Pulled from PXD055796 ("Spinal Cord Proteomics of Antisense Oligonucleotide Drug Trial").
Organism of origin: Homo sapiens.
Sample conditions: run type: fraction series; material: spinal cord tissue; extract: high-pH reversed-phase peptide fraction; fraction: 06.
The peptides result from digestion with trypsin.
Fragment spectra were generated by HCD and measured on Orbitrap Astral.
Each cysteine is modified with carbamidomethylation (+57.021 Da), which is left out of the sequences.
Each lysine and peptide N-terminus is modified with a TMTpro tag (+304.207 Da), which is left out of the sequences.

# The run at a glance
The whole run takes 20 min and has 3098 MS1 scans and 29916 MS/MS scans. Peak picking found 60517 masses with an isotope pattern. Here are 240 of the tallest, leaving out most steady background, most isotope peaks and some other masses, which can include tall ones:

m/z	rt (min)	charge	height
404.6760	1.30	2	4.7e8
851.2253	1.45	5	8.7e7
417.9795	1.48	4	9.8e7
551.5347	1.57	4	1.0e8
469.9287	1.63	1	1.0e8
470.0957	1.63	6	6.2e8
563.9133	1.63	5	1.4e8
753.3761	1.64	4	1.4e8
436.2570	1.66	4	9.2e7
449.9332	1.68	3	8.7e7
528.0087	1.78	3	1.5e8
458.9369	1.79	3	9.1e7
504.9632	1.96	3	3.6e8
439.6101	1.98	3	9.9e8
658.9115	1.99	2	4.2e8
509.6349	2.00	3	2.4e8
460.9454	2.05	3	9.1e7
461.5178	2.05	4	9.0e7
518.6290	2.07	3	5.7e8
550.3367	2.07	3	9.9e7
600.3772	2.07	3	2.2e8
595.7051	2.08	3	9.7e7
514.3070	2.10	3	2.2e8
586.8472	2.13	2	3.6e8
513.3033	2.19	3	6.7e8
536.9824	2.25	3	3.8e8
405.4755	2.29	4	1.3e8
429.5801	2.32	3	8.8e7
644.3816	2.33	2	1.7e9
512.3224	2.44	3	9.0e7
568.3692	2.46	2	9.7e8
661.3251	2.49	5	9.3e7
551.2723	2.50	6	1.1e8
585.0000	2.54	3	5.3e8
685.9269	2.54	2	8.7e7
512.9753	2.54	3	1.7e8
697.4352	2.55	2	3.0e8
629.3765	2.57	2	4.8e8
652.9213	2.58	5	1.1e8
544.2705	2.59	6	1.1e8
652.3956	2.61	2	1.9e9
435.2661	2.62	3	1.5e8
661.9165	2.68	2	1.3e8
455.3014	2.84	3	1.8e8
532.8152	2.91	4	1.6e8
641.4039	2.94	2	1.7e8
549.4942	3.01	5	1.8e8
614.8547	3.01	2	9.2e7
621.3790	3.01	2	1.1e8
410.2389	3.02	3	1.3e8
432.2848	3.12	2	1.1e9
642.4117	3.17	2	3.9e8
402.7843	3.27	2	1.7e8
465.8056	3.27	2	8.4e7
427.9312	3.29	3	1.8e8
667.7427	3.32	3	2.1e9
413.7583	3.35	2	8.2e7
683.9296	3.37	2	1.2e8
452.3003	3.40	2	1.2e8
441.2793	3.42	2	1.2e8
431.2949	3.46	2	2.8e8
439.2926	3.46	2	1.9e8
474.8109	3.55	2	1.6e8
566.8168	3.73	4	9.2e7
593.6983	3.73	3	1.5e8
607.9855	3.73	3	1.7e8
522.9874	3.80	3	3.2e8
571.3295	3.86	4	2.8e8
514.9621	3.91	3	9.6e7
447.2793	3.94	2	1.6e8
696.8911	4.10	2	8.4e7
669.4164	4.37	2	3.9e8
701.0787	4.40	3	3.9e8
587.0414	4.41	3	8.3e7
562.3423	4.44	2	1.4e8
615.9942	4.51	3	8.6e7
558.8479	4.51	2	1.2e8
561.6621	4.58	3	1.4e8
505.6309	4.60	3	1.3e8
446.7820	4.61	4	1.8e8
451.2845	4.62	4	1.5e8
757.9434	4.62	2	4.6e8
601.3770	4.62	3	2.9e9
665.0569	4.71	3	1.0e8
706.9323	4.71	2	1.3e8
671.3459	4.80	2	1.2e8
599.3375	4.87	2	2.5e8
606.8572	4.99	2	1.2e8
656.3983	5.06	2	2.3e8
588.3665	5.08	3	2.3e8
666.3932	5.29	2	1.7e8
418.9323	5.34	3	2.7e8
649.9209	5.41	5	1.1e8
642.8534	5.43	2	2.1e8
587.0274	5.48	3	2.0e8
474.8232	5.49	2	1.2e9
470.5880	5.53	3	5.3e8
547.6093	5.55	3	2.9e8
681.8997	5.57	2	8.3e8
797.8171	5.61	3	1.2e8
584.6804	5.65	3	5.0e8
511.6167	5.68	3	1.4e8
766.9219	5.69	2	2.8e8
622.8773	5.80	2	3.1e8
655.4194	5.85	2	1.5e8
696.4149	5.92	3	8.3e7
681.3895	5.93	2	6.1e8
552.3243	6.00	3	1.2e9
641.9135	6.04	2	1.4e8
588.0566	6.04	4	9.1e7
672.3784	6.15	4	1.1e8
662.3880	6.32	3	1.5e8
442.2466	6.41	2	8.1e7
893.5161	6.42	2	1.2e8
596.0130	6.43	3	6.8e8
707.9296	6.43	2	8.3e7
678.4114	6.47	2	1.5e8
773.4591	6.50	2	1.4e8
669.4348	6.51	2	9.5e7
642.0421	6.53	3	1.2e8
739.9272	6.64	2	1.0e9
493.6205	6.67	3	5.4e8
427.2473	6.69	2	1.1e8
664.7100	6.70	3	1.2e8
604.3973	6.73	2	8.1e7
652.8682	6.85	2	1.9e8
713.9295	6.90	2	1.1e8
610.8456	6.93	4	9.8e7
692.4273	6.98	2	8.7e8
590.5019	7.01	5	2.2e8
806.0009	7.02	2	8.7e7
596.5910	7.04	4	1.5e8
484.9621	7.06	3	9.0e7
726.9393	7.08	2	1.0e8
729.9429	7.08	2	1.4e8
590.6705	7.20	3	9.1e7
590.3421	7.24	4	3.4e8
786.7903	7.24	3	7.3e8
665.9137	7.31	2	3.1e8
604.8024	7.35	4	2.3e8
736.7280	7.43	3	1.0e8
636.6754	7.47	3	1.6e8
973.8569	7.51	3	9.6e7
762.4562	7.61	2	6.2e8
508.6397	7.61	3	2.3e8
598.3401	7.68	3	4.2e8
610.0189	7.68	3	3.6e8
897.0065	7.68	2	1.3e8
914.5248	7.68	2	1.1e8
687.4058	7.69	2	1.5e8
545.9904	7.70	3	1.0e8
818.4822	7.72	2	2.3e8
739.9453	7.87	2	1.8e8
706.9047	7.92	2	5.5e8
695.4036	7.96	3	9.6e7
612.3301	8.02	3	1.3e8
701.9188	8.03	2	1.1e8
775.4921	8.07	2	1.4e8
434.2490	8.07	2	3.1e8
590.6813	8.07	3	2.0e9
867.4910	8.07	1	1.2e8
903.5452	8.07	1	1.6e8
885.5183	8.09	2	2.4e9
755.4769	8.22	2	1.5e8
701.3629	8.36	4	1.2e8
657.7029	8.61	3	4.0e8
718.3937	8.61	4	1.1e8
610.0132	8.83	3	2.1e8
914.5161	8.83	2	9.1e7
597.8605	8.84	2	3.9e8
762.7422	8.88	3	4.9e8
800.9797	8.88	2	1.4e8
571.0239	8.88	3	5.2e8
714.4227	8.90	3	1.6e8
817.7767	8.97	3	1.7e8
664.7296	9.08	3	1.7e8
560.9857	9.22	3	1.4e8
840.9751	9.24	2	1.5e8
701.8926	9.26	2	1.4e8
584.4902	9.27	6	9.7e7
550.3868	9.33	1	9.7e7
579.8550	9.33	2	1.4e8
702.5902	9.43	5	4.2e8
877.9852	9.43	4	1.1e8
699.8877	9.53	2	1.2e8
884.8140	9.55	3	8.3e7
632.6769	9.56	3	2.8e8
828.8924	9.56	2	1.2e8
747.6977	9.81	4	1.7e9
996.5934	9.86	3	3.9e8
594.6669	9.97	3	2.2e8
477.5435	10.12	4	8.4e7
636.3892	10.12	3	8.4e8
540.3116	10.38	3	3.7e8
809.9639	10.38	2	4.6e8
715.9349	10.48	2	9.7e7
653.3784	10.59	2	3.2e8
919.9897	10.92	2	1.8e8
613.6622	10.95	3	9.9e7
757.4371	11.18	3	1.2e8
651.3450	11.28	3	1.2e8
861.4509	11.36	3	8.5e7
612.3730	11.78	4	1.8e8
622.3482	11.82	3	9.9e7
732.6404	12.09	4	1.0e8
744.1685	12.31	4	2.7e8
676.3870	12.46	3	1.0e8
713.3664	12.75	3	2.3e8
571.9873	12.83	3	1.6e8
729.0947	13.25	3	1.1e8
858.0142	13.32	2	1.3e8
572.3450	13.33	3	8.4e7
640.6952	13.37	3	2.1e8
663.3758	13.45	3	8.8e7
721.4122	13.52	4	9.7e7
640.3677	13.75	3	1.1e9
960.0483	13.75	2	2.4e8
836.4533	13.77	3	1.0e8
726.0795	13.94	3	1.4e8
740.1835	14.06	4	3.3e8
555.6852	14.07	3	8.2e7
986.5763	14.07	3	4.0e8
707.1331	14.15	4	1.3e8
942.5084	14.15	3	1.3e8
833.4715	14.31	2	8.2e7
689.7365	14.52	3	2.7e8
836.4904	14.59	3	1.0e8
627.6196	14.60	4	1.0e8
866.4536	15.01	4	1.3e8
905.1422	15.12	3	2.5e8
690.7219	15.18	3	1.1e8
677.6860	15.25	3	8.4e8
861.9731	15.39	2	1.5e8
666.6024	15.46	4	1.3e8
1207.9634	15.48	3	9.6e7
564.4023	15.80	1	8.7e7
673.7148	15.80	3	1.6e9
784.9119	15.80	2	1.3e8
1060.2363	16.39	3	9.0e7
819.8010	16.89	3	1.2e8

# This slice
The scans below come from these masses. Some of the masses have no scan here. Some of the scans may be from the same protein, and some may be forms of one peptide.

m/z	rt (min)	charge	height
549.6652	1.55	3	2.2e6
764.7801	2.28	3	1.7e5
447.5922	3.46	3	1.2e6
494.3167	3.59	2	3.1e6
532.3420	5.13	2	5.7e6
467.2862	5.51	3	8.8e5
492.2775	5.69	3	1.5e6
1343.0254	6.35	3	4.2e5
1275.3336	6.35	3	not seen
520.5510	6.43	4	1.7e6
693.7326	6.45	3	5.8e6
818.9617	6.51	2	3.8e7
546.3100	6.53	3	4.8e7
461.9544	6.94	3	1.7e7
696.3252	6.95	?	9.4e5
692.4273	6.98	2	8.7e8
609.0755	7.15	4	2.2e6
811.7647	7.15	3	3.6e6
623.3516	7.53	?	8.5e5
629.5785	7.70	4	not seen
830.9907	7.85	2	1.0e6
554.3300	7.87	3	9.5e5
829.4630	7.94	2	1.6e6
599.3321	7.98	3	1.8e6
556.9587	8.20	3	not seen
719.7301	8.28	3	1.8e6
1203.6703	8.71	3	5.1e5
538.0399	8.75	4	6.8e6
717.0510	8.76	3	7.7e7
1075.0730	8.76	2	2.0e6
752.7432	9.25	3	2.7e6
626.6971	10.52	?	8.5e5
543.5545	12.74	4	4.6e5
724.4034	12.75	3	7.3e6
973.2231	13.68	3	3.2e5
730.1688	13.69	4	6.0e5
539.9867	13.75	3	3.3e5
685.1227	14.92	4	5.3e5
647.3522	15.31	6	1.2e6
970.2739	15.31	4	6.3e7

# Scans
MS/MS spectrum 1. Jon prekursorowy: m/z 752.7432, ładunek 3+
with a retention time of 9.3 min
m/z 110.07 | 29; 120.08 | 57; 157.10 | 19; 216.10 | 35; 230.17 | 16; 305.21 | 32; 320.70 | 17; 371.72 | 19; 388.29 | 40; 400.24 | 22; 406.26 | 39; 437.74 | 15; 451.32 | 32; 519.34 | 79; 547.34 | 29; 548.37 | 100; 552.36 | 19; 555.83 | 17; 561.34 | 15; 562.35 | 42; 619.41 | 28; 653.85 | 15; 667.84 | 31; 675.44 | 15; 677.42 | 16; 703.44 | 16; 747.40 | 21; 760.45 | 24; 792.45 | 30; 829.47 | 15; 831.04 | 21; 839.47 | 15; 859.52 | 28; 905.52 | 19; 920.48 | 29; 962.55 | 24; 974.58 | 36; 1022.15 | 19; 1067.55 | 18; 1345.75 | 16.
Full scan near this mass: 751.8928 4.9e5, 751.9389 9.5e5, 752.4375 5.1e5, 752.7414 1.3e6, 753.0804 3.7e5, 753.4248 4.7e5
Hits:
* TLPSGCFNTPSIEKP [secure]
Explained peaks: immonium F = 120.08 | whole tag = 305.21 | b(1) = 406.26 | b(2) = 519.34 | y(2) = 548.37 | a(4) = 675.44 | y(3) = 677.42 | b(4) = 703.44 | b(5) = 760.45 | y(5)-H2O = 859.52 | b(6) = 920.48 | y(6) = 974.58 | b(7) = 1067.55

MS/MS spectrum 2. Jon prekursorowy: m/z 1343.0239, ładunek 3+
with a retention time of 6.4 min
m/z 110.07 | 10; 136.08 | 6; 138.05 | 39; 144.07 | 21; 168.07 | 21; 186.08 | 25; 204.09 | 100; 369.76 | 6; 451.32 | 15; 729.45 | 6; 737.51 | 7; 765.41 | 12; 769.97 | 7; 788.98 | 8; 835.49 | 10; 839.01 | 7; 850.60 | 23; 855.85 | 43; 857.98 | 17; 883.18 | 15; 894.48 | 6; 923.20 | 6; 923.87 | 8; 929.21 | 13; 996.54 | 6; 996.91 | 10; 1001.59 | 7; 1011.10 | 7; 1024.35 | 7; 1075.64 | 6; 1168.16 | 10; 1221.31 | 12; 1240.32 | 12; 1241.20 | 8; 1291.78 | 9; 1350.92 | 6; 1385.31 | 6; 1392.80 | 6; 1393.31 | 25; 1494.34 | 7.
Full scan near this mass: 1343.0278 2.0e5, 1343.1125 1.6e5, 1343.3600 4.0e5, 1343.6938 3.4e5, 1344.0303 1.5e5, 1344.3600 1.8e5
Hits:
* KIPAINQTITEANEK carrying about 1445 Da of N-glycan of unsettled composition [probable]
Explained peaks: HexNAc fragment oxonium = 138.05 | HexNAc fragment oxonium = 144.07 | HexNAc-2H2O oxonium = 168.07 | HexNAc-H2O oxonium = 186.08 | HexNAc oxonium = 204.09 | y(1) = 451.32 | b(8)-NH3^2+ = 729.45 | b(1) = 737.51 | b(2) = 850.60 | y(13)-H2O^2+ = 857.98 | y(5) = 894.48 | Y1^3+ = 929.21 | Y2^3+ = 996.91 | Y0^2+ = 1291.78 | Y1^2+ = 1393.31

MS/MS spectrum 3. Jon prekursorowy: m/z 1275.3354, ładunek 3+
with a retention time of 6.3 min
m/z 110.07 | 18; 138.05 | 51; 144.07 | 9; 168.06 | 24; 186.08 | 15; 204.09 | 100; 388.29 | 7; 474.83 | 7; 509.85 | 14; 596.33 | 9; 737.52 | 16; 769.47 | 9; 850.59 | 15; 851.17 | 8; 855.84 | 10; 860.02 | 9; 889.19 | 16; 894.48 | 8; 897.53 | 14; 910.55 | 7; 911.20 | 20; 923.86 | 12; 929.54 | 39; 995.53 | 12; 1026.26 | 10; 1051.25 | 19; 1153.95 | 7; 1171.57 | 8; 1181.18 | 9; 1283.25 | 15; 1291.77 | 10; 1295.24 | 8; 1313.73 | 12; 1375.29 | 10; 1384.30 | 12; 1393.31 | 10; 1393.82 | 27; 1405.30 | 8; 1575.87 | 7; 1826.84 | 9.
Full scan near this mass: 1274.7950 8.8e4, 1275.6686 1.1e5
Hits:
* KIPAINQTITEANEK plus an N-glycan near 1241 Da; its composition is open [probable]
Explained peaks: HexNAc fragment oxonium = 138.05 | HexNAc fragment oxonium = 144.07 | HexNAc-2H2O oxonium = 168.06 | HexNAc-H2O oxonium = 186.08 | HexNAc oxonium = 204.09 | b(4)^2+ = 509.85 | y(8)-H2O^2+ = 596.33 | b(1) = 737.52 | b(2) = 850.59 | y(5) = 894.48 | y(6) = 995.53 | Y0^2+ = 1291.77 | Y1^2+ = 1393.31 | Y1^2+ isotope = 1393.82 | Y3^2+ = 1575.87

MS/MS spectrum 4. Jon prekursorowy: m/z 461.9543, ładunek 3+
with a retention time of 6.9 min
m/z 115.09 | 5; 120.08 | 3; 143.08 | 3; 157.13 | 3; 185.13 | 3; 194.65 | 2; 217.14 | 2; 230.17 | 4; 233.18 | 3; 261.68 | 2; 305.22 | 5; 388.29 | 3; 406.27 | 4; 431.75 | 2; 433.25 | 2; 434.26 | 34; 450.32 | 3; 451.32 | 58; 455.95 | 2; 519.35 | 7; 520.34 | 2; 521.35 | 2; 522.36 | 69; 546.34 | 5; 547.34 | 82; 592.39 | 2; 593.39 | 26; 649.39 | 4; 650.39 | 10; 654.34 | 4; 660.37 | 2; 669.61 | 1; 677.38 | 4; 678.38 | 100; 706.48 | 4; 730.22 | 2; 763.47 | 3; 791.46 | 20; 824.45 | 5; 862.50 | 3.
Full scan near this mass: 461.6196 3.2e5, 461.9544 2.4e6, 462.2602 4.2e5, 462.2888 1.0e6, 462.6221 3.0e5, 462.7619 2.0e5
Hits:
* EIMLAAK [secure]
Explained peaks: AA-CO internal = 115.09 | AA internal = 143.08 | LA-CO internal = 157.13 | LA internal = 185.13 | y(2)^2+ = 261.68 | whole tag = 305.22 | a(1) = 406.27 | b(1) = 434.26 | y(1) = 451.32 | parent-H2O^3+ = 455.95 | a(2) = 519.35 | y(2) = 522.36 | b(2) = 547.34 | y(3) = 593.39 | a(3) = 650.39 | b(3)-H2O = 660.37 | b(3) = 678.38 | y(4) = 706.48 | a(4) = 763.47 | b(4) = 791.46 | b(5) = 862.50

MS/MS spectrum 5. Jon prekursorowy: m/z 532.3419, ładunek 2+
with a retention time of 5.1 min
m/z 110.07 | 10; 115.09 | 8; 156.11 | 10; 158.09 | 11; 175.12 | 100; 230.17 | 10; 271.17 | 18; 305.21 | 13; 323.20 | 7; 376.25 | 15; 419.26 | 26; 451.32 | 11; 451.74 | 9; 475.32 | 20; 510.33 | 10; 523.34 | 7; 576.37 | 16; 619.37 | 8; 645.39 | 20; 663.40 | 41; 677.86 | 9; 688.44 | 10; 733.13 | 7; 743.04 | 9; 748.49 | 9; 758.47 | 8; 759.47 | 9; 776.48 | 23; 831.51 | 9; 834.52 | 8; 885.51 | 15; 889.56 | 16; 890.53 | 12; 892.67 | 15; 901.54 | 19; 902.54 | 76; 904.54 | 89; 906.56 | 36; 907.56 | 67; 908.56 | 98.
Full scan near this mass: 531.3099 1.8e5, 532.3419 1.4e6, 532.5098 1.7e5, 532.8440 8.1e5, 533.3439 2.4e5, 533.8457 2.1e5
Hits:
* AVTSILR [secure]
Explained peaks: y(1)-NH3 = 158.09 | y(1) = 175.12 | y(2)-NH3 = 271.17 | whole tag = 305.21 | b(1) = 376.25 | b(2) = 475.32 | parent-H2O^2+ = 523.34 | b(3) = 576.37 | b(4)-H2O = 645.39 | b(4) = 663.40 | y(6) = 688.44 | a(5) = 748.49 | b(5)-H2O = 758.47 | b(5) = 776.48 | b(6) = 889.56

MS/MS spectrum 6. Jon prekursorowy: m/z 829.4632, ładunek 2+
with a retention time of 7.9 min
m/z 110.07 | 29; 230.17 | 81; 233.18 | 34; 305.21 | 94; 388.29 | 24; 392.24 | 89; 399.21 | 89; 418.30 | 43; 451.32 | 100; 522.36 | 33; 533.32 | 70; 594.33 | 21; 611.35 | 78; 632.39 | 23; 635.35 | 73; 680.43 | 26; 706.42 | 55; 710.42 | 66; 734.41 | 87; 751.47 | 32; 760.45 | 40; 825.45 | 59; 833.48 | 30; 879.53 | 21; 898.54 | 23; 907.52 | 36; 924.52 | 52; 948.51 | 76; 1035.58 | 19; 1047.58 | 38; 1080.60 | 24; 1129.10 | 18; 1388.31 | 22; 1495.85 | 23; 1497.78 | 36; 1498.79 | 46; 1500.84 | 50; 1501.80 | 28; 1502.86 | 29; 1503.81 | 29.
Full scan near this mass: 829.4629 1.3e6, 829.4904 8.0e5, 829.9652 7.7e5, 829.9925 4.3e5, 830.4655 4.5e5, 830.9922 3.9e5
Hits:
* SSSPREMQK [outside chance]
* SEGEIARCK [outside chance]
Explained peaks (best match): whole tag = 305.21 | b(1) = 392.24 | y(1) = 451.32 | y(3) = 710.42 | b(6) = 948.51

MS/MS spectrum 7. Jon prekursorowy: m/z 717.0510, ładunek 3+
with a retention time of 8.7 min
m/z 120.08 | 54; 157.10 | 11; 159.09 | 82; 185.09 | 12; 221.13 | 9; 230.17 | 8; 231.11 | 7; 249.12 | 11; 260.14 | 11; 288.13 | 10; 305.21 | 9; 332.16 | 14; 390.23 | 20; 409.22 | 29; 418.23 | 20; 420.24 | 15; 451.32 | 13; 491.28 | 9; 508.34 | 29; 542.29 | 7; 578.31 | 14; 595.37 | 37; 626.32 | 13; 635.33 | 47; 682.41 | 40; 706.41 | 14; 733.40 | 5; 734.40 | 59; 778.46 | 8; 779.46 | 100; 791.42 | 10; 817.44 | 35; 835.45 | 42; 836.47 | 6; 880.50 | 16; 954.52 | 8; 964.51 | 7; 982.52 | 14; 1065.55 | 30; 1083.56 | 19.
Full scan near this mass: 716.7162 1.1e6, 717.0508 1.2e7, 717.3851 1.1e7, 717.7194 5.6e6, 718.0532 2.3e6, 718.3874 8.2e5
Hits:
* DASGVTFTWTPSSGK [secure]
Explained peaks: immonium F = 120.08 | GV internal = 157.10 | immonium W = 159.09 | PS internal = 185.09 | TF-CO internal = 221.13 | TF-H2O internal = 231.11 | TF internal = 249.12 | TW-CO internal = 260.14 | TW internal = 288.13 | whole tag = 305.21 | y(5)^2+ = 390.23 | b(1) = 420.24 | y(1) = 451.32 | b(2) = 491.28 | y(2) = 508.34 | b(3) = 578.31 | y(3) = 595.37 | b(4) = 635.33 | y(4) = 682.41 | a(5) = 706.41 | b(5) = 734.40 | y(5) = 779.46 | b(6)-H2O = 817.44 | b(6) = 835.45 | y(6) = 880.50 | a(7) = 954.52 | b(7)-H2O = 964.51 | b(7) = 982.52 | b(8)-H2O = 1065.55 | b(8) = 1083.56

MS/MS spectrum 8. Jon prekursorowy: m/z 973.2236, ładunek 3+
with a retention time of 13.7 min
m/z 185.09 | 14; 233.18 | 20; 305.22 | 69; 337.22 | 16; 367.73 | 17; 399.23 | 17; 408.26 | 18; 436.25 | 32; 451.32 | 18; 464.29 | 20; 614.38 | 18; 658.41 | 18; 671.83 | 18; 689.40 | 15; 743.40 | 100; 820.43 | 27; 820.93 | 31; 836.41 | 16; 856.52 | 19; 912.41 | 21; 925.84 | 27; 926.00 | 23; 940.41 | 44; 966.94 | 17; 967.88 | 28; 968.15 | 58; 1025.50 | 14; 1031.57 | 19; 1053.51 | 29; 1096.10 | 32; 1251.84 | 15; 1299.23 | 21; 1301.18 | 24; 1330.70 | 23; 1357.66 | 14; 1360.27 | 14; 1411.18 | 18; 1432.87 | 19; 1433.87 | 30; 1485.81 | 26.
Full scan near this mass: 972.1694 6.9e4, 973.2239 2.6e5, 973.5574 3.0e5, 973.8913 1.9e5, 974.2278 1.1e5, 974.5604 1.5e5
Hits:
* MEMDEIKPGPIVIELYK [secure]
Explained peaks: a(1) = 408.26 | b(1) = 436.25 | y(1) = 451.32 | PGPIV internal = 464.29 | y(2) = 614.38 | b(7)^2+ = 743.40 | b(9)^2+ = 820.43 | b(9)^2+ isotope = 820.93 | y(4) = 856.52 | a(5) = 912.41 | b(5) = 940.41 | a(6) = 1025.50 | b(13)^2+ = 1031.57 | b(6) = 1053.51 | b(14)^2+ = 1096.10 | y(10) = 1432.87 | y(10) isotope = 1433.87 | b(7) = 1485.81

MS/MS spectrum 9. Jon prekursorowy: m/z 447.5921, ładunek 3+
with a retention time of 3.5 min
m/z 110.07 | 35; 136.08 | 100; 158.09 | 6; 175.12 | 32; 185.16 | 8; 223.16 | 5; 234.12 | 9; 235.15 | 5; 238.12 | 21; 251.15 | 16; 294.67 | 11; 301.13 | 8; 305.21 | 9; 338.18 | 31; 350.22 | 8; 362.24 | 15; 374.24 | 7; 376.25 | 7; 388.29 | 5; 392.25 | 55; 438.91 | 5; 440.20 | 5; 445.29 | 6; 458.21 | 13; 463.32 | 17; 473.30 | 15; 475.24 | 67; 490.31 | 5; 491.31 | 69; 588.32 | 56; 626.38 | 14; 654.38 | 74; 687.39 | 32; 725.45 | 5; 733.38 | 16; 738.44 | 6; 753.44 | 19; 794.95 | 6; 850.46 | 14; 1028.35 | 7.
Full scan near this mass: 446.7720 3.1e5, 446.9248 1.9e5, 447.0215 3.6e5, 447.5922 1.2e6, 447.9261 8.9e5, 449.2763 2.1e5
Hits:
* SVYVLHYR [secure]
Explained peaks: immonium H = 110.07 | immonium Y = 136.08 | y(1)-NH3 = 158.09 | y(1) = 175.12 | LH-CO internal = 223.16 | y(3)^2+ = 238.12 | LH internal = 251.15 | y(4)^2+ = 294.67 | HY internal = 301.13 | whole tag = 305.21 | y(2) = 338.18 | VLH internal = 350.22 | b(1) = 392.25 | y(3)-NH3 = 458.21 | a(2) = 463.32 | b(2)-H2O = 473.30 | y(3) = 475.24 | b(2) = 491.31 | y(4) = 588.32 | a(3) = 626.38 | b(3) = 654.38 | y(5) = 687.39 | a(4) = 725.45 | b(4) = 753.44 | y(6) = 850.46

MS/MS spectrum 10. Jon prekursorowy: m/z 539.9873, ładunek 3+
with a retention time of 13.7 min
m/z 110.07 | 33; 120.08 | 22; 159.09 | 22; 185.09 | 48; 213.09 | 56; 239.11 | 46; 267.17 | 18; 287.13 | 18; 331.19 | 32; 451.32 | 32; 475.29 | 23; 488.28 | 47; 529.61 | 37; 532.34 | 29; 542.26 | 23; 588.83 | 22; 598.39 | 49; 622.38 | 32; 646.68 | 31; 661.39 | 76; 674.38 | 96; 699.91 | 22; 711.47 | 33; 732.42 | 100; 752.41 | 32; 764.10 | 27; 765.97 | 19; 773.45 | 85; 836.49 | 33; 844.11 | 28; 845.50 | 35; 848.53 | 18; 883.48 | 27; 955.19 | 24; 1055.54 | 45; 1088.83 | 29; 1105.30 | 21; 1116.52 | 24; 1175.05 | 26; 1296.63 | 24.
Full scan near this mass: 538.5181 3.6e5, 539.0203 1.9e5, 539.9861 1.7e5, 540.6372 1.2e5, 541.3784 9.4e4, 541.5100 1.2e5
Hits:
* NLEAIVSVIAER [secure]
Explained peaks: y(2)-NH3 = 287.13 | y(4) = 488.28 | b(2) = 532.34 | b(3) = 661.39 | y(6) = 674.38 | b(4) = 732.42 | y(7) = 773.45 | b(5) = 845.50

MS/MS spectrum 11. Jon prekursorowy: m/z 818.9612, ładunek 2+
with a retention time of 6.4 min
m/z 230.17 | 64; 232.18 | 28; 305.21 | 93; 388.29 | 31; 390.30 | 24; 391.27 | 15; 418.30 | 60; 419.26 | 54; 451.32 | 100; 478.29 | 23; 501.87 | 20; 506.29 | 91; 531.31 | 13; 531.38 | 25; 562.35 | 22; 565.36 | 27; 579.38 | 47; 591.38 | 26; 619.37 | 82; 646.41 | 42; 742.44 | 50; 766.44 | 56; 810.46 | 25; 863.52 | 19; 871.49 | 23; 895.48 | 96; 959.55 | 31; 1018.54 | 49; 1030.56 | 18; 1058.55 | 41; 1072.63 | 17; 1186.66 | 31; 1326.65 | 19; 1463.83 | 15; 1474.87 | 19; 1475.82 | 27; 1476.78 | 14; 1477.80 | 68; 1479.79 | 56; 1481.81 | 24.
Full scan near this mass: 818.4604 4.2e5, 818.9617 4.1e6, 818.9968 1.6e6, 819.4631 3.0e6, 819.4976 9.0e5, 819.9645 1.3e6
Hits:
* NSLFEYQK [secure]
Explained peaks: whole tag = 305.21 | a(1) = 391.27 | b(1) = 419.26 | y(1) = 451.32 | a(2) = 478.29 | b(2) = 506.29 | y(2)-NH3 = 562.35 | y(2) = 579.38 | a(3) = 591.38 | b(3) = 619.37 | y(3) = 742.44 | b(4) = 766.44 | y(4) = 871.49 | b(5) = 895.48 | y(5) = 1018.54 | a(6) = 1030.56 | b(6) = 1058.55

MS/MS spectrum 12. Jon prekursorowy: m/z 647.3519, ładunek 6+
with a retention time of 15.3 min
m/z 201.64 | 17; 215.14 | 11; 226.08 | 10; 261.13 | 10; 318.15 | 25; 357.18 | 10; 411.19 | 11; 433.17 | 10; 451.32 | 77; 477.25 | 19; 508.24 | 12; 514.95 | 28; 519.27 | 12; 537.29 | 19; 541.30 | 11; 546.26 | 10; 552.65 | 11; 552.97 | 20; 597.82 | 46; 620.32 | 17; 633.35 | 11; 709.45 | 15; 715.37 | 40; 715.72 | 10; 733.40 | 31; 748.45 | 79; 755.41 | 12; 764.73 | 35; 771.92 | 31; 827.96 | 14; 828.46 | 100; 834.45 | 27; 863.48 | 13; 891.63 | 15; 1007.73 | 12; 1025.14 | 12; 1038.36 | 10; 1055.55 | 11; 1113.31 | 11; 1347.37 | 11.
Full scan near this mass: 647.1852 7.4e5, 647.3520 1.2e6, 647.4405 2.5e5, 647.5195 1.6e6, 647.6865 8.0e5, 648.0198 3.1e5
Hits:
* SGNTFRPEVHLLPPPSEELALNELVTLTCLAR isolated at M+1 [probable]
Explained peaks: LNE internal = 357.18 | PPSE internal = 411.19 | b(10)^3+ = 477.25 | PPPSE internal = 508.24 | b(11)^3+ = 514.95 | y(4) = 519.27 | b(12)^3+ = 552.65 | b(12)^3+ isotope = 552.97 | y(5) = 620.32 | b(10)^2+ = 715.37 | y(6) = 733.40 | b(18)^3+ = 764.73 | b(11)^2+ = 771.92 | b(12)^2+ = 828.46 | y(7) = 834.45

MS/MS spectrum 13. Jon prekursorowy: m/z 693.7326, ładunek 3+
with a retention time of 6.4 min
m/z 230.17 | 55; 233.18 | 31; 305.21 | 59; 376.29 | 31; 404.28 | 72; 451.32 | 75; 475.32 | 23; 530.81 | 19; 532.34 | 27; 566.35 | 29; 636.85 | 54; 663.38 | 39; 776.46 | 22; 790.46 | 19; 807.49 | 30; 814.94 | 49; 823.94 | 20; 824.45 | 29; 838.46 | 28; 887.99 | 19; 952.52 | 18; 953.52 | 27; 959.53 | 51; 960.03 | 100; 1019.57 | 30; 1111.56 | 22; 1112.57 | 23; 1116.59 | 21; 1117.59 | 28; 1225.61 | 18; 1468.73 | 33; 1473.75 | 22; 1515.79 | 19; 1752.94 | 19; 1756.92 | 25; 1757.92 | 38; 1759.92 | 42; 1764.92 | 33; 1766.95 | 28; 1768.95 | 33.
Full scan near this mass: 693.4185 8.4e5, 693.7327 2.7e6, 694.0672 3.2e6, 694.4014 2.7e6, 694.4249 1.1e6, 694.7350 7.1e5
Hits:
* VAGMLQRPDQLDK [secure]
Explained peaks: whole tag = 305.21 | a(1) = 376.29 | b(1) = 404.28 | y(1) = 451.32 | b(2) = 475.32 | b(7)^2+ = 530.81 | b(3) = 532.34 | y(2) = 566.35 | b(9)^2+ = 636.85 | b(4) = 663.38 | b(5) = 776.46 | y(4)-NH3 = 790.46 | y(4) = 807.49 | b(12)^2+ = 814.94 | y(12)^2+ = 838.46 | y(6) = 1019.57

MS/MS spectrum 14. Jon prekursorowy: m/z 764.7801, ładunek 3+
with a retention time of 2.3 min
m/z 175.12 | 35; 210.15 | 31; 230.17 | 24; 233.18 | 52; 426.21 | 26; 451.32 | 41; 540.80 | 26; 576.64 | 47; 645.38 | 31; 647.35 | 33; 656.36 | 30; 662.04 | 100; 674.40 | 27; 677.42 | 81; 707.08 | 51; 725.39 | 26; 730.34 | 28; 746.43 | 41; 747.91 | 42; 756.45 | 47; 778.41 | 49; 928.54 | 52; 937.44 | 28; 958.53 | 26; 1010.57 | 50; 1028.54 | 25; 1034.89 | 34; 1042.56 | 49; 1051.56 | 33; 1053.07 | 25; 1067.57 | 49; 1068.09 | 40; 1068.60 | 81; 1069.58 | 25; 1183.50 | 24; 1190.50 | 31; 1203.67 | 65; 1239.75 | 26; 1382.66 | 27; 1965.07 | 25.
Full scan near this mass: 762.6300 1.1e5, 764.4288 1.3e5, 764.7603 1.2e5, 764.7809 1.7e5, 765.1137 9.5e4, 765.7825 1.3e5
Hits:
* SHQKPPQGMEIK [uncertain]
Explained peaks: y(1) = 451.32 | y(8) = 1203.67

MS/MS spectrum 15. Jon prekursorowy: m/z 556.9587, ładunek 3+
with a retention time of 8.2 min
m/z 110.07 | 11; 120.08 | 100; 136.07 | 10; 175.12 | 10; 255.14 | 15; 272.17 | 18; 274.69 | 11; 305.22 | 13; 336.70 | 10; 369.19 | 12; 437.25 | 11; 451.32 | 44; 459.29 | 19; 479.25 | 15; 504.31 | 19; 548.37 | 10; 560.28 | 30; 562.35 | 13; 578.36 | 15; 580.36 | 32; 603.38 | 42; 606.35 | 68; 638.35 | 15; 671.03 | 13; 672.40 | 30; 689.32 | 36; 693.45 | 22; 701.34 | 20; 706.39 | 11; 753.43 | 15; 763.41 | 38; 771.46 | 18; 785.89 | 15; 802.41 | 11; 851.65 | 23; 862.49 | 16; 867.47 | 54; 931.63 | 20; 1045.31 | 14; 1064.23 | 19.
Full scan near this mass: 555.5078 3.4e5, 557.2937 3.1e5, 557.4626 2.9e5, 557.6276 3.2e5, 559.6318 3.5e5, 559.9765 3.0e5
Hits:
* PGFFNLESSNPR [secure]
Explained peaks: immonium F = 120.08 | y(1) = 175.12 | y(2)-NH3 = 255.14 | y(2) = 272.17 | whole tag = 305.22 | y(3)-NH3 = 369.19 | b(2) = 459.29 | y(5) = 560.28 | a(3) = 578.36 | b(3) = 606.35 | y(6) = 689.32 | b(4) = 753.43 | y(7) = 802.41 | b(5) = 867.47

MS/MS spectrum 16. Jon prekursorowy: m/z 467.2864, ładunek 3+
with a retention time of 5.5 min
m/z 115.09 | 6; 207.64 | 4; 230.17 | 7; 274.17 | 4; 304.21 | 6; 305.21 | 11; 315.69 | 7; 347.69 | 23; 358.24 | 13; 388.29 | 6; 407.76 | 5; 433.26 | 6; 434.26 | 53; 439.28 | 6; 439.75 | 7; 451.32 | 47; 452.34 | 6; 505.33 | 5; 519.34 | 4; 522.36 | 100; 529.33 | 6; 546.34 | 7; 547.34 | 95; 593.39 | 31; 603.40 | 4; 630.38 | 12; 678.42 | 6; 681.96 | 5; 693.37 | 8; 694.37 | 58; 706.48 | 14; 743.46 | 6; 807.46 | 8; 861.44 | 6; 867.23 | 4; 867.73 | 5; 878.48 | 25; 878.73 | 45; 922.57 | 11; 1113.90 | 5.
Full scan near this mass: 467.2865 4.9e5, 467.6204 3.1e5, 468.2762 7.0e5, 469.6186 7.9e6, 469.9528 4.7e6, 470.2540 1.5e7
Against scan 4, the neutral mass is about 16.00 Da heavier. The peaks in common include that scan's b(1), b(2), y(1), y(2), y(3) and y(4). Shifted by that mass: scan 4's b(3) to 694.37, b(4) to 807.46, b(5) to 878.48.
Hits:
* EIM(+15.99)LAAK [secure]
Explained peaks: whole tag = 305.21 | b(1) = 434.26 | y(1) = 451.32 | y(2)-NH3 = 505.33 | a(2) = 519.34 | y(2) = 522.36 | b(2)-H2O = 529.33 | b(2) = 547.34 | y(3) = 593.39 | b(3)-CH4SO = 630.38 | b(3) = 694.37 | y(4) = 706.48 | b(4)-CH4SO = 743.46 | b(4) = 807.46 | b(5) = 878.48

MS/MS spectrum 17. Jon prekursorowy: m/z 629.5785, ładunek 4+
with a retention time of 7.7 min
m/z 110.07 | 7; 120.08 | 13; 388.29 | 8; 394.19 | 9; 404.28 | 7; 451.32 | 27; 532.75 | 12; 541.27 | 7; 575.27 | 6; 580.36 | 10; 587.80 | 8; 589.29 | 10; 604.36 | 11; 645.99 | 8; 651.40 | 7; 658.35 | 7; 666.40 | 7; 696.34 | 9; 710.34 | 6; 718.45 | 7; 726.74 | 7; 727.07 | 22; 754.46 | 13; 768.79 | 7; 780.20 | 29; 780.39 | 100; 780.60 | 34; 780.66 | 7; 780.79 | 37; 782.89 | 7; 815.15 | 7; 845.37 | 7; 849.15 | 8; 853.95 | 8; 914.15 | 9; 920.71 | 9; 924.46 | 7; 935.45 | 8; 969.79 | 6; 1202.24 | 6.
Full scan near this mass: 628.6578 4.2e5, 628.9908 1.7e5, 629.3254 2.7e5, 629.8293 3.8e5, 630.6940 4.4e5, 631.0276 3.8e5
Hits:
* CNAHYNLQNAFNLAEK [probable]
Explained peaks: immonium H = 110.07 | immonium F = 120.08 | b(4)^2+ = 394.19 | y(1) = 451.32 | b(6)^2+ = 532.75 | y(2) = 580.36 | b(7)^2+ = 589.29 | y(3) = 651.40 | b(9)^2+ = 710.34

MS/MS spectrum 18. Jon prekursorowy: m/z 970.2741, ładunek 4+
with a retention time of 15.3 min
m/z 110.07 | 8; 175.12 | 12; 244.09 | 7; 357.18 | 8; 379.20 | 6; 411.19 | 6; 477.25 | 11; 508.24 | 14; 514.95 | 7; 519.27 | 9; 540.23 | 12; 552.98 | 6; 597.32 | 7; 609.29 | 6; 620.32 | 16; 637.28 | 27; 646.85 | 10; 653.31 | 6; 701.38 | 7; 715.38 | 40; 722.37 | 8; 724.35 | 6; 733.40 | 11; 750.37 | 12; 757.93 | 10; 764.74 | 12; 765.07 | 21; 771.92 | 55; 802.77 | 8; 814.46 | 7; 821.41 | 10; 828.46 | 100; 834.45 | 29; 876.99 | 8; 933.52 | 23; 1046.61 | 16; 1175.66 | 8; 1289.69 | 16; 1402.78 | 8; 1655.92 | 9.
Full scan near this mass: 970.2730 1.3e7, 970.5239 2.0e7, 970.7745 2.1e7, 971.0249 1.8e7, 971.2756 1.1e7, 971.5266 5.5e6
Hits:
* SGNTFRPEVHLLPPPSEELALNELVTLTCLAR [secure]
Explained peaks: immonium H = 110.07 | y(1) = 175.12 | NE internal = 244.09 | LNE internal = 357.18 | PPPS internal = 379.20 | PPSE internal = 411.19 | b(10)^3+ = 477.25 | PPPSE internal = 508.24 | b(11)^3+ = 514.95 | y(4) = 519.27 | PPSEE internal = 540.23 | b(8)^2+ = 597.32 | y(5) = 620.32 | PPPSEE internal = 637.28 | b(9)^2+ = 646.85 | PPSEEL internal = 653.31 | b(10)^2+ = 715.38 | y(6) = 733.40 | b(18)^3+ = 764.74 | b(18)^3+ isotope = 765.07 | b(11)^2+ = 771.92 | b(12)^2+ = 828.46 | y(7) = 834.45 | b(13)^2+ = 876.99 | y(8) = 933.52 | y(9) = 1046.61 | y(10) = 1175.66 | y(11) = 1289.69 | y(12) = 1402.78 | b(12) = 1655.92

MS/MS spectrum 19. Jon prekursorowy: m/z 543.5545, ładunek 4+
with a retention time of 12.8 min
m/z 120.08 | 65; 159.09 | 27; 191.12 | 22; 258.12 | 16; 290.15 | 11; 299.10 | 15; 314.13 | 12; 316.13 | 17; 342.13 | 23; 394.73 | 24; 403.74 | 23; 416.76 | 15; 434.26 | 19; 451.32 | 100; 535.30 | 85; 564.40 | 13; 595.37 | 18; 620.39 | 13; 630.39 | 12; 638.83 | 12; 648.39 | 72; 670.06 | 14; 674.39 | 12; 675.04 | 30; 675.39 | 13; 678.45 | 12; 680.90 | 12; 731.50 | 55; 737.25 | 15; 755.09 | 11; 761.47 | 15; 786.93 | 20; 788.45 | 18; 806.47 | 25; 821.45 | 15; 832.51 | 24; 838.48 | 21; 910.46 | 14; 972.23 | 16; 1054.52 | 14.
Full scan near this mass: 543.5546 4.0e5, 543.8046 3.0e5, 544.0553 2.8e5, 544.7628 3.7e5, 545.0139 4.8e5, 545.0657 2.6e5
Hits:
* ETIIAFAWEPNGSK [secure]
Explained peaks: immonium F = 120.08 | immonium W = 159.09 | AW internal = 258.12 | WE internal = 316.13 | y(5)-H2O^2+ = 394.73 | y(5)^2+ = 403.74 | b(1) = 434.26 | y(1) = 451.32 | b(2) = 535.30 | y(3) = 595.37 | a(3) = 620.39 | b(3) = 648.39 | b(4) = 761.47 | y(5)-H2O = 788.45 | y(5) = 806.47 | b(5) = 832.51

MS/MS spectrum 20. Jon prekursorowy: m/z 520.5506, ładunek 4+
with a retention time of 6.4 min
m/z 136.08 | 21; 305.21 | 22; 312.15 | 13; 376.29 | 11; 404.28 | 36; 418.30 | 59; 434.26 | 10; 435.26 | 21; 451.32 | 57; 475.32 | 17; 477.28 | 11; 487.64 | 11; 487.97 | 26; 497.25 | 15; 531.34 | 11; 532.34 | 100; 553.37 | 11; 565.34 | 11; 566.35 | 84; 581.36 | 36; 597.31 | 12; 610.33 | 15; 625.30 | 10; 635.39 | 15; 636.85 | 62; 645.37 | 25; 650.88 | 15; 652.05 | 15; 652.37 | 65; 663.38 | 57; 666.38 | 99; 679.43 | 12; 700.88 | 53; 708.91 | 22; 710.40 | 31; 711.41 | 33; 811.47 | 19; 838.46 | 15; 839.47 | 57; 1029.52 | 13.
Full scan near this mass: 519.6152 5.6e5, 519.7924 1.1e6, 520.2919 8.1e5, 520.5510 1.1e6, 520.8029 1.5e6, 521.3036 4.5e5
Same neutral mass as scan 13, at another charge and at about the same time. The peaks in common include that scan's b(1), b(2), b(3), b(4), b(9)^2+, y(1), y(2) and y(12)^2+.
Hits:
* VAGMLQRPDQLDK [secure]
Explained peaks: whole tag = 305.21 | a(1) = 376.29 | b(1) = 404.28 | y(1) = 451.32 | b(2) = 475.32 | QRPD internal = 497.25 | b(3) = 532.34 | y(2) = 566.35 | a(4) = 635.39 | b(9)^2+ = 636.85 | b(4)-H2O = 645.37 | y(8)^2+ = 652.37 | b(4) = 663.38 | y(3) = 679.43 | b(10)^2+ = 700.88 | y(9)^2+ = 708.91 | y(12)^2+ = 838.46

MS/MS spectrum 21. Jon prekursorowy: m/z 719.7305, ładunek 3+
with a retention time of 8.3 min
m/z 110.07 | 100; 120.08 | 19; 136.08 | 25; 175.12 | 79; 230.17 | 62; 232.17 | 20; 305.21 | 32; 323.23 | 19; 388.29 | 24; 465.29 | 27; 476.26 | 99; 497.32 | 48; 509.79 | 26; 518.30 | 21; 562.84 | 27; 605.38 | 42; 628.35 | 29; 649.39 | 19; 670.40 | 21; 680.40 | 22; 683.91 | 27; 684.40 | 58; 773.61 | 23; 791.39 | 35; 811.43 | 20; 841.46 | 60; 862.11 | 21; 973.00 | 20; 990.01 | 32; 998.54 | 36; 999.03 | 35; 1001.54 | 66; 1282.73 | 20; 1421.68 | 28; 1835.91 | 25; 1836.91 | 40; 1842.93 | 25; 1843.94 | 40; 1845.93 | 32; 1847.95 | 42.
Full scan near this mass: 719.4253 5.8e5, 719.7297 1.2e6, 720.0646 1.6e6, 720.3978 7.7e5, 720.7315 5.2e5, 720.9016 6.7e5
Hits:
* KQQMLEWEMAVR [probable]
Explained peaks: y(1) = 175.12 | whole tag = 305.21 | y(4) = 476.26 | b(3)^2+ = 497.32 | b(4)^2+ = 562.84 | b(6)^2+ = 683.91 | y(6) = 791.39 | b(8)^2+ = 841.46

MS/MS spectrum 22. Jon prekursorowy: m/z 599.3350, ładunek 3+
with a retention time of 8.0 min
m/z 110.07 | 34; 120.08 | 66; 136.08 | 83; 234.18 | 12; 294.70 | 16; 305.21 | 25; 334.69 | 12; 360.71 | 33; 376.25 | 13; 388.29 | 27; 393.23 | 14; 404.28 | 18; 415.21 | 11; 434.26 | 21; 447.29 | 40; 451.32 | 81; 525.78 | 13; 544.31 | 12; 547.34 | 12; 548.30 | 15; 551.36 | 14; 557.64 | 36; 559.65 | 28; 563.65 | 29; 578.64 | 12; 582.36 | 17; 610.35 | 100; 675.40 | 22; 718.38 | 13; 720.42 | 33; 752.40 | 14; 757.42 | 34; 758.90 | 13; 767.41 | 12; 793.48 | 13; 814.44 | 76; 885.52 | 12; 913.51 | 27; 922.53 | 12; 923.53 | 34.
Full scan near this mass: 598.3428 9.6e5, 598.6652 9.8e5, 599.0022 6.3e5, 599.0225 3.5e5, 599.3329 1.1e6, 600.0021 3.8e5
Hits: no peptide assigned

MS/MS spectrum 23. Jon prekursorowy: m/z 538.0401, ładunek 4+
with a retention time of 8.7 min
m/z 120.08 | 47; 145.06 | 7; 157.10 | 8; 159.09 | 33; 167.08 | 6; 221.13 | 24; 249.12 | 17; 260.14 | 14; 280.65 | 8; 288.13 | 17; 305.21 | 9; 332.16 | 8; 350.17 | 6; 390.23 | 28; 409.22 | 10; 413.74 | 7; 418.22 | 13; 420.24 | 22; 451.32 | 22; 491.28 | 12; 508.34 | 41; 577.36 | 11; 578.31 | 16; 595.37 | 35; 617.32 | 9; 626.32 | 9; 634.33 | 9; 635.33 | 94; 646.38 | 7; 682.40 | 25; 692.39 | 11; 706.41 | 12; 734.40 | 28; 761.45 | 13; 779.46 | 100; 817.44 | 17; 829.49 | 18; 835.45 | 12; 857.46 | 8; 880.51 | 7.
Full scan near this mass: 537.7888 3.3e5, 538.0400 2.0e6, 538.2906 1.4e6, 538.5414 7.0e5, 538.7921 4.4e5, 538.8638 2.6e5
Same neutral mass as scan 7, at another charge and at about the same time. The peaks in common include scan 7's b(6), y(1), y(2), y(3), y(4), y(5), y(5)^2+ and y(6).
Hits:
* DASGVTFTWTPSSGK [secure]
Explained peaks: immonium F = 120.08 | SG internal = 145.06 | GV internal = 157.10 | immonium W = 159.09 | TF-CO internal = 221.13 | TF internal = 249.12 | TW-CO internal = 260.14 | TW internal = 288.13 | whole tag = 305.21 | TFT-H2O internal = 332.16 | TFT internal = 350.17 | y(5)^2+ = 390.23 | b(1) = 420.24 | y(1) = 451.32 | b(2) = 491.28 | y(2) = 508.34 | y(3)-H2O = 577.36 | b(3) = 578.31 | y(3) = 595.37 | b(4)-H2O = 617.32 | b(4) = 635.33 | y(4) = 682.40 | a(5) = 706.41 | b(5) = 734.40 | y(5)-H2O = 761.45 | y(5) = 779.46 | b(6)-H2O = 817.44 | b(6) = 835.45 | y(6) = 880.51

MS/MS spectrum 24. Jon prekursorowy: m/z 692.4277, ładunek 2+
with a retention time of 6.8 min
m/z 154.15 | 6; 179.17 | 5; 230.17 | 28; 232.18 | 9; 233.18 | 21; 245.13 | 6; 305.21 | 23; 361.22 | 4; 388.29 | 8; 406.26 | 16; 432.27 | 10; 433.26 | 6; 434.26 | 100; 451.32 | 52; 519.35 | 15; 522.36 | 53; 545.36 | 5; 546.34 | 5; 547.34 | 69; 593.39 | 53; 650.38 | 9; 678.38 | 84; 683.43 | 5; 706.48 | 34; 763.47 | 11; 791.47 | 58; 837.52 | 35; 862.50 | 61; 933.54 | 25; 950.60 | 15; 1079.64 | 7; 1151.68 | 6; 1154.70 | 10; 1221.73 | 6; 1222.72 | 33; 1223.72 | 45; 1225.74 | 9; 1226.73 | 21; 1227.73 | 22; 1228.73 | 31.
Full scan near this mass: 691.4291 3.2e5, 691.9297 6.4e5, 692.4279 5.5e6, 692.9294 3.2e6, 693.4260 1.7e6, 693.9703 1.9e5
The same neutral mass as scan 4, at another charge and at about the same time. Shared peaks include that scan's b(2), b(3), b(4), b(5), y(1), y(2), y(3) and y(4).
Hits:
* EIMLAAK [secure]
Explained peaks: IM internal = 245.13 | whole tag = 305.21 | a(1) = 406.26 | b(1) = 434.26 | y(1) = 451.32 | a(2) = 519.35 | y(2) = 522.36 | b(2) = 547.34 | y(3) = 593.39 | a(3) = 650.38 | b(3) = 678.38 | parent-H2O^2+ = 683.43 | y(4) = 706.48 | a(4) = 763.47 | b(4) = 791.47 | y(5) = 837.52 | b(5) = 862.50 | b(6) = 933.54 | y(6) = 950.60

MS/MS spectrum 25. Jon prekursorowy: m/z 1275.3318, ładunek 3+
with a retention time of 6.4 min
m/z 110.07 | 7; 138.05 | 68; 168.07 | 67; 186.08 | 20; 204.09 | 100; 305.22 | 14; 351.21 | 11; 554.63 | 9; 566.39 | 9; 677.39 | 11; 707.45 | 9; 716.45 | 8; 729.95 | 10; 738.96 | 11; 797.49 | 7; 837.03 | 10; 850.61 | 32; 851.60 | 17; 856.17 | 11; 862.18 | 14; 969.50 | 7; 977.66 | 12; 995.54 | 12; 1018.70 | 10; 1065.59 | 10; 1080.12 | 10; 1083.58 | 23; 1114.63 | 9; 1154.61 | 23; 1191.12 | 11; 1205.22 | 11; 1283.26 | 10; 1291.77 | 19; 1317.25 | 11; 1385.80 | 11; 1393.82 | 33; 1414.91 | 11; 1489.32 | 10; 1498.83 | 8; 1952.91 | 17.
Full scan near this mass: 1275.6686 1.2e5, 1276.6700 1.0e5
Hits: unknown

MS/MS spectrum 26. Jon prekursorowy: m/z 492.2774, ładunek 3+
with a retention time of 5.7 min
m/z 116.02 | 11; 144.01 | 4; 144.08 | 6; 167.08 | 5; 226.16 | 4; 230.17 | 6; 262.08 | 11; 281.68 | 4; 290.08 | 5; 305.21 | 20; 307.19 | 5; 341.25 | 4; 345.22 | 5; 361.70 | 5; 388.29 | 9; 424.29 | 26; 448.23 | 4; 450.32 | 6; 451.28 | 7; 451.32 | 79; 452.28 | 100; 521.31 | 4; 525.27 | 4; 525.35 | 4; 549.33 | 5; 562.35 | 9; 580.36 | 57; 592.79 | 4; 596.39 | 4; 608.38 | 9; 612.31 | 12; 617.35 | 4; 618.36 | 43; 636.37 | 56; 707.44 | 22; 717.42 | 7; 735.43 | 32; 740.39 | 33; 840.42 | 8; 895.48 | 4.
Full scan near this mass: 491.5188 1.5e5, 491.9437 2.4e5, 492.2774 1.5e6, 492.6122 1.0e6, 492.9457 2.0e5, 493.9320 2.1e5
Hits:
* FPSVCEK [secure]
Explained peaks: y(1)^2+ = 226.16 | CE-CO internal = 262.08 | y(2)-H2O^2+ = 281.68 | CE internal = 290.08 | whole tag = 305.21 | y(3)-H2O^2+ = 361.70 | a(1) = 424.29 | y(1) = 451.32 | b(1) = 452.28 | b(2) = 549.33 | y(2)-H2O = 562.35 | y(2) = 580.36 | a(3) = 608.38 | b(3)-H2O = 618.36 | b(3) = 636.37 | a(4) = 707.44 | b(4)-H2O = 717.42 | b(4) = 735.43 | y(3) = 740.39 | b(5) = 895.48

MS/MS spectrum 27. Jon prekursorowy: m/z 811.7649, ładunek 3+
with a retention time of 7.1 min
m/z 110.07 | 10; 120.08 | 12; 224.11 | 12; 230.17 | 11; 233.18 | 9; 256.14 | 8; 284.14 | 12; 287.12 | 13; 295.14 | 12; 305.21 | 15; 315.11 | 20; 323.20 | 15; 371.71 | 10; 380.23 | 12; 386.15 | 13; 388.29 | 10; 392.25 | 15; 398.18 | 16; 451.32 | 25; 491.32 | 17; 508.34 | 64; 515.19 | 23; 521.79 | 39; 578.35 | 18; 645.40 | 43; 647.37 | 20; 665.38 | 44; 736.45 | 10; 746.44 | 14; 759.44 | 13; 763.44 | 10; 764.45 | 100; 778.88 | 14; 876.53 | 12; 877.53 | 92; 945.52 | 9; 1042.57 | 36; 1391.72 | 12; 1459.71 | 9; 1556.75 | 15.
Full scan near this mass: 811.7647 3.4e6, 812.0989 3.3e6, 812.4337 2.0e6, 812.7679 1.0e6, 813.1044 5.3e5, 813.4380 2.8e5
Hits:
* SVSSVLPGCAEPWNHGK [secure]
Explained peaks: immonium H = 110.07 | PW-CO internal = 256.14 | PW internal = 284.14 | whole tag = 305.21 | PGC internal = 315.11 | y(3)^2+ = 323.20 | y(4)-NH3^2+ = 371.71 | y(4)^2+ = 380.23 | PGCA internal = 386.15 | b(1) = 392.25 | PWN internal = 398.18 | y(1) = 451.32 | b(2) = 491.32 | y(2) = 508.34 | PGCAE internal = 515.19 | y(6)^2+ = 521.79 | b(3) = 578.35 | y(3) = 645.40 | b(4)-H2O = 647.37 | b(4) = 665.38 | a(5) = 736.45 | b(5)-H2O = 746.44 | y(4) = 759.44 | b(5) = 764.45 | y(11)^2+ = 778.88 | b(6) = 877.53 | y(5) = 945.52 | y(6) = 1042.57 | b(11) = 1391.72 | y(10) = 1459.71 | y(11) = 1556.75

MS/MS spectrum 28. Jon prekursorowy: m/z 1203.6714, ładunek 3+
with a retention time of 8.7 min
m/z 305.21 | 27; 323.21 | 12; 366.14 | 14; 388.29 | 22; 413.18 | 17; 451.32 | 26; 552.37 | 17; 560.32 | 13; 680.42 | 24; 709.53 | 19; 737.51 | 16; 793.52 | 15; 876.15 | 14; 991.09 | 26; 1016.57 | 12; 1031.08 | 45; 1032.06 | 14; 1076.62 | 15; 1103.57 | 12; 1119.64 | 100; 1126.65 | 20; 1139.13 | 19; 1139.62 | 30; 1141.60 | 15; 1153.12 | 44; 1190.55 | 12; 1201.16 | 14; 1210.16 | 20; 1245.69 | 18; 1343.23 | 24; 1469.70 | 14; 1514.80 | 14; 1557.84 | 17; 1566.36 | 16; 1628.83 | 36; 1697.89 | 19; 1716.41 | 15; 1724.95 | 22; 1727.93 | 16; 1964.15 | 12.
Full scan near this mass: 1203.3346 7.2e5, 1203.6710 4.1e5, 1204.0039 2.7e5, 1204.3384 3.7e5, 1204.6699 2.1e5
Hits:
* KMEEICGGDKPFLAPNDLQTK isolated at M+1 [secure]
Explained peaks: whole tag = 305.21 | y(1) = 451.32 | y(2) = 552.37 | y(7)^2+ = 560.32 | y(3) = 680.42 | a(1) = 709.53 | b(1) = 737.51 | y(4) = 793.52 | b(10)^2+ = 1031.08 | y(14)^2+ = 1076.62 | y(7) = 1119.64 | b(4) = 1126.65 | b(12)^2+ = 1153.12 | b(13)-NH3^2+ = 1201.16 | b(9) = 1628.83

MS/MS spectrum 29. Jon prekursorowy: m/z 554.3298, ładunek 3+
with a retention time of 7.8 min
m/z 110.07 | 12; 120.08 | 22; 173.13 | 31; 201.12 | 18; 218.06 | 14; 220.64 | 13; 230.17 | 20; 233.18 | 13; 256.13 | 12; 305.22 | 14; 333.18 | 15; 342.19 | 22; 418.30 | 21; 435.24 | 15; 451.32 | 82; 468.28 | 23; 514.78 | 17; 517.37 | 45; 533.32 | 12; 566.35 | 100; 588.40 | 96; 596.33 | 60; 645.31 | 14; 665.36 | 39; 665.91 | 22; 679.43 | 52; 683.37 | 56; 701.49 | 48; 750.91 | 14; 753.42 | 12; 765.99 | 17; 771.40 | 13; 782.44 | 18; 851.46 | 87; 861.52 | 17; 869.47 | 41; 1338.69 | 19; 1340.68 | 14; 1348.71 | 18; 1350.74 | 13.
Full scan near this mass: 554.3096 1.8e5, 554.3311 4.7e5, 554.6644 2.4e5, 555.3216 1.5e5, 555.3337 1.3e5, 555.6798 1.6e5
Hits:
* YQSVSLLDK [secure]
Explained peaks: SL-CO internal = 173.13 | SL internal = 201.12 | whole tag = 305.22 | y(1) = 451.32 | b(1) = 468.28 | y(2) = 566.35 | b(2) = 596.33 | b(3)-H2O = 665.36 | y(3) = 679.43 | b(3) = 683.37 | b(4) = 782.44 | b(5)-H2O = 851.46 | b(5) = 869.47

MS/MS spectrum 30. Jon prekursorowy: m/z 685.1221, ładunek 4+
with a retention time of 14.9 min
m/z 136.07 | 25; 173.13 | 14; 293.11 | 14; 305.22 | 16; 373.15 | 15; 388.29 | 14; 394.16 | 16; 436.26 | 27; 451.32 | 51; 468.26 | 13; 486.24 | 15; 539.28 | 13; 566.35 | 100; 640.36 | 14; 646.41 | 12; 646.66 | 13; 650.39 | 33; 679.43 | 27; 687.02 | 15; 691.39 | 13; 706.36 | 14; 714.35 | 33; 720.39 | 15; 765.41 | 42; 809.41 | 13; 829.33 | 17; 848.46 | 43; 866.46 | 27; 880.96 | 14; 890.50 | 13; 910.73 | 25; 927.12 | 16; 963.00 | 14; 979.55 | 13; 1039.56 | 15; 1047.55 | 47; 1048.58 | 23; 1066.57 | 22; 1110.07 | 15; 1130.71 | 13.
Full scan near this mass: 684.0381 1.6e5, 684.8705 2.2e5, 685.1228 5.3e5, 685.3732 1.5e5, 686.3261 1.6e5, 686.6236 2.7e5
Hits:
* MTLDTLSIYETPSMGLLDK isolated at M+1 [secure]
Explained peaks: immonium Y = 136.07 | YE internal = 293.11 | PSMG internal = 373.15 | YET internal = 394.16 | b(1) = 436.26 | y(1) = 451.32 | PSMGL internal = 486.24 | y(2) = 566.35 | b(3) = 650.39 | y(3) = 679.43 | b(4) = 765.41 | b(5)-H2O = 848.46 | b(5) = 866.46 | b(6) = 979.55 | b(7)-H2O = 1048.58 | b(7) = 1066.57

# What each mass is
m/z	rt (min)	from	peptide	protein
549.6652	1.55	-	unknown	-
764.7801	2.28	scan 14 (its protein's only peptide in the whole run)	SHQKPPQGMEIK (uncertain)	PGM3, if the peptide is right (rests on one peptide)
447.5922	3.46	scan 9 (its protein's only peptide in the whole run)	SVYVLHYR	GPR17 (rests on one peptide)
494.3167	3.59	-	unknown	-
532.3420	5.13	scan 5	AVTSILR	IGHA1 (or a close relative)
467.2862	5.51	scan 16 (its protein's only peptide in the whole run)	EIM(+15.99)LAAK	COX5B (rests on one peptide)
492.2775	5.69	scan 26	FPSVCEK	MYOF
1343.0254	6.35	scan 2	KIPAINQTITEANEK plus an N-glycan near 1445 Da; its composition is open	LAMC1
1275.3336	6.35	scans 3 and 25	KIPAINQTITEANEK with an N-glycan of about 1241 Da, composition not settled	LAMC1
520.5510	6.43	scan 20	VAGMLQRPDQLDK	EXOC3
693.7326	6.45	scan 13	VAGMLQRPDQLDK	EXOC3
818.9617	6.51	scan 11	NSLFEYQK	FGA
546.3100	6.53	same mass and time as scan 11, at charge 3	NSLFEYQK	FGA
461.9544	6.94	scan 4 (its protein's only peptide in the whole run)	EIMLAAK	COX5B (rests on one peptide)
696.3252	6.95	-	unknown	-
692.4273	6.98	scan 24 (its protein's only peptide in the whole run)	EIMLAAK	COX5B (rests on one peptide)
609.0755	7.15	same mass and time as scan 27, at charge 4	SVSSVLPGCAEPWNHGK	IGHA1
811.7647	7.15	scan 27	SVSSVLPGCAEPWNHGK	IGHA1
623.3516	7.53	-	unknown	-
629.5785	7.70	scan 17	CNAHYNLQNAFNLAEK	SPTBN2
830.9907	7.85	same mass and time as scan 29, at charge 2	YQSVSLLDK	LNPEP
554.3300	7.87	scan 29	YQSVSLLDK	LNPEP
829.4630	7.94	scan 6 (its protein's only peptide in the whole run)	SSSPREMQK (only a guess)	NBPF11 (or a close relative), if the peptide is right (rests on one peptide)
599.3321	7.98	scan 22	unknown	-
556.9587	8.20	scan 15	PGFFNLESSNPR	LAMC1
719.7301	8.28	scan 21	KQQMLEWEMAVR	SPTBN2
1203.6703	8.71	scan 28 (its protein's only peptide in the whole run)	KMEEICGGDKPFLAPNDLQTK isolated at M+1	ATL1 (rests on one peptide)
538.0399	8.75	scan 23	DASGVTFTWTPSSGK	IGHA1
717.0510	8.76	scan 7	DASGVTFTWTPSSGK	IGHA1
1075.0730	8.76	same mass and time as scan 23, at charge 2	DASGVTFTWTPSSGK	IGHA1
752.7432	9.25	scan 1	TLPSGCFNTPSIEKP	LAMC1
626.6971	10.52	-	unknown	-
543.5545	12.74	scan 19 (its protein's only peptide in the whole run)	ETIIAFAWEPNGSK	EIF3B (rests on one peptide)
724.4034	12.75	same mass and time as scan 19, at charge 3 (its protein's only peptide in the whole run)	ETIIAFAWEPNGSK	EIF3B (rests on one peptide)
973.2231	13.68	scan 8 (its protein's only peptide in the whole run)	MEMDEIKPGPIVIELYK	AIDA (rests on one peptide)
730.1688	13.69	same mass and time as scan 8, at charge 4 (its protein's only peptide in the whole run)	MEMDEIKPGPIVIELYK	AIDA (rests on one peptide)
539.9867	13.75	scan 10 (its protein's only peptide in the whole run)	NLEAIVSVIAER	ALOX5 (rests on one peptide)
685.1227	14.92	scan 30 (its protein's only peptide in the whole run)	MTLDTLSIYETPSMGLLDK isolated at M+1	EIF3B (rests on one peptide)
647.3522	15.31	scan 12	SGNTFRPEVHLLPPPSEELALNELVTLTCLAR isolated at M+1	IGHA1 (or a close relative)
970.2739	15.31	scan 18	SGNTFRPEVHLLPPPSEELALNELVTLTCLAR	IGHA1 (or a close relative)

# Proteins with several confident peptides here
- Scans 1, 2, 3 and 15: 3 peptides of Laminin subunit gamma-1 (LAMC1, P11047). These scans cover residues 479-490, 1390-1404 and 1595-1609 of its 1609 residues.
- Scans 5, 7, 12, 18, 23 and 27: 4 peptides of Immunoglobulin heavy constant alpha 1 (IGHA1, P01876). These scans cover residues 154-168, 184-200, 222-253 and 293-299 of its 398 residues. 2 of the peptides could also come from a close relative.
- Scans 17 and 21: 2 peptides of Spectrin beta chain, non-erythrocytic 2 (SPTBN2, O15020). These scans cover residues 231-246 and 1424-1435 of its 2390 residues.
- Scans 19 and 30: 2 peptides of Eukaryotic translation initiation factor 3 subunit B (EIF3B, P55884). These scans cover residues 441-459 and 563-576 of its 814 residues.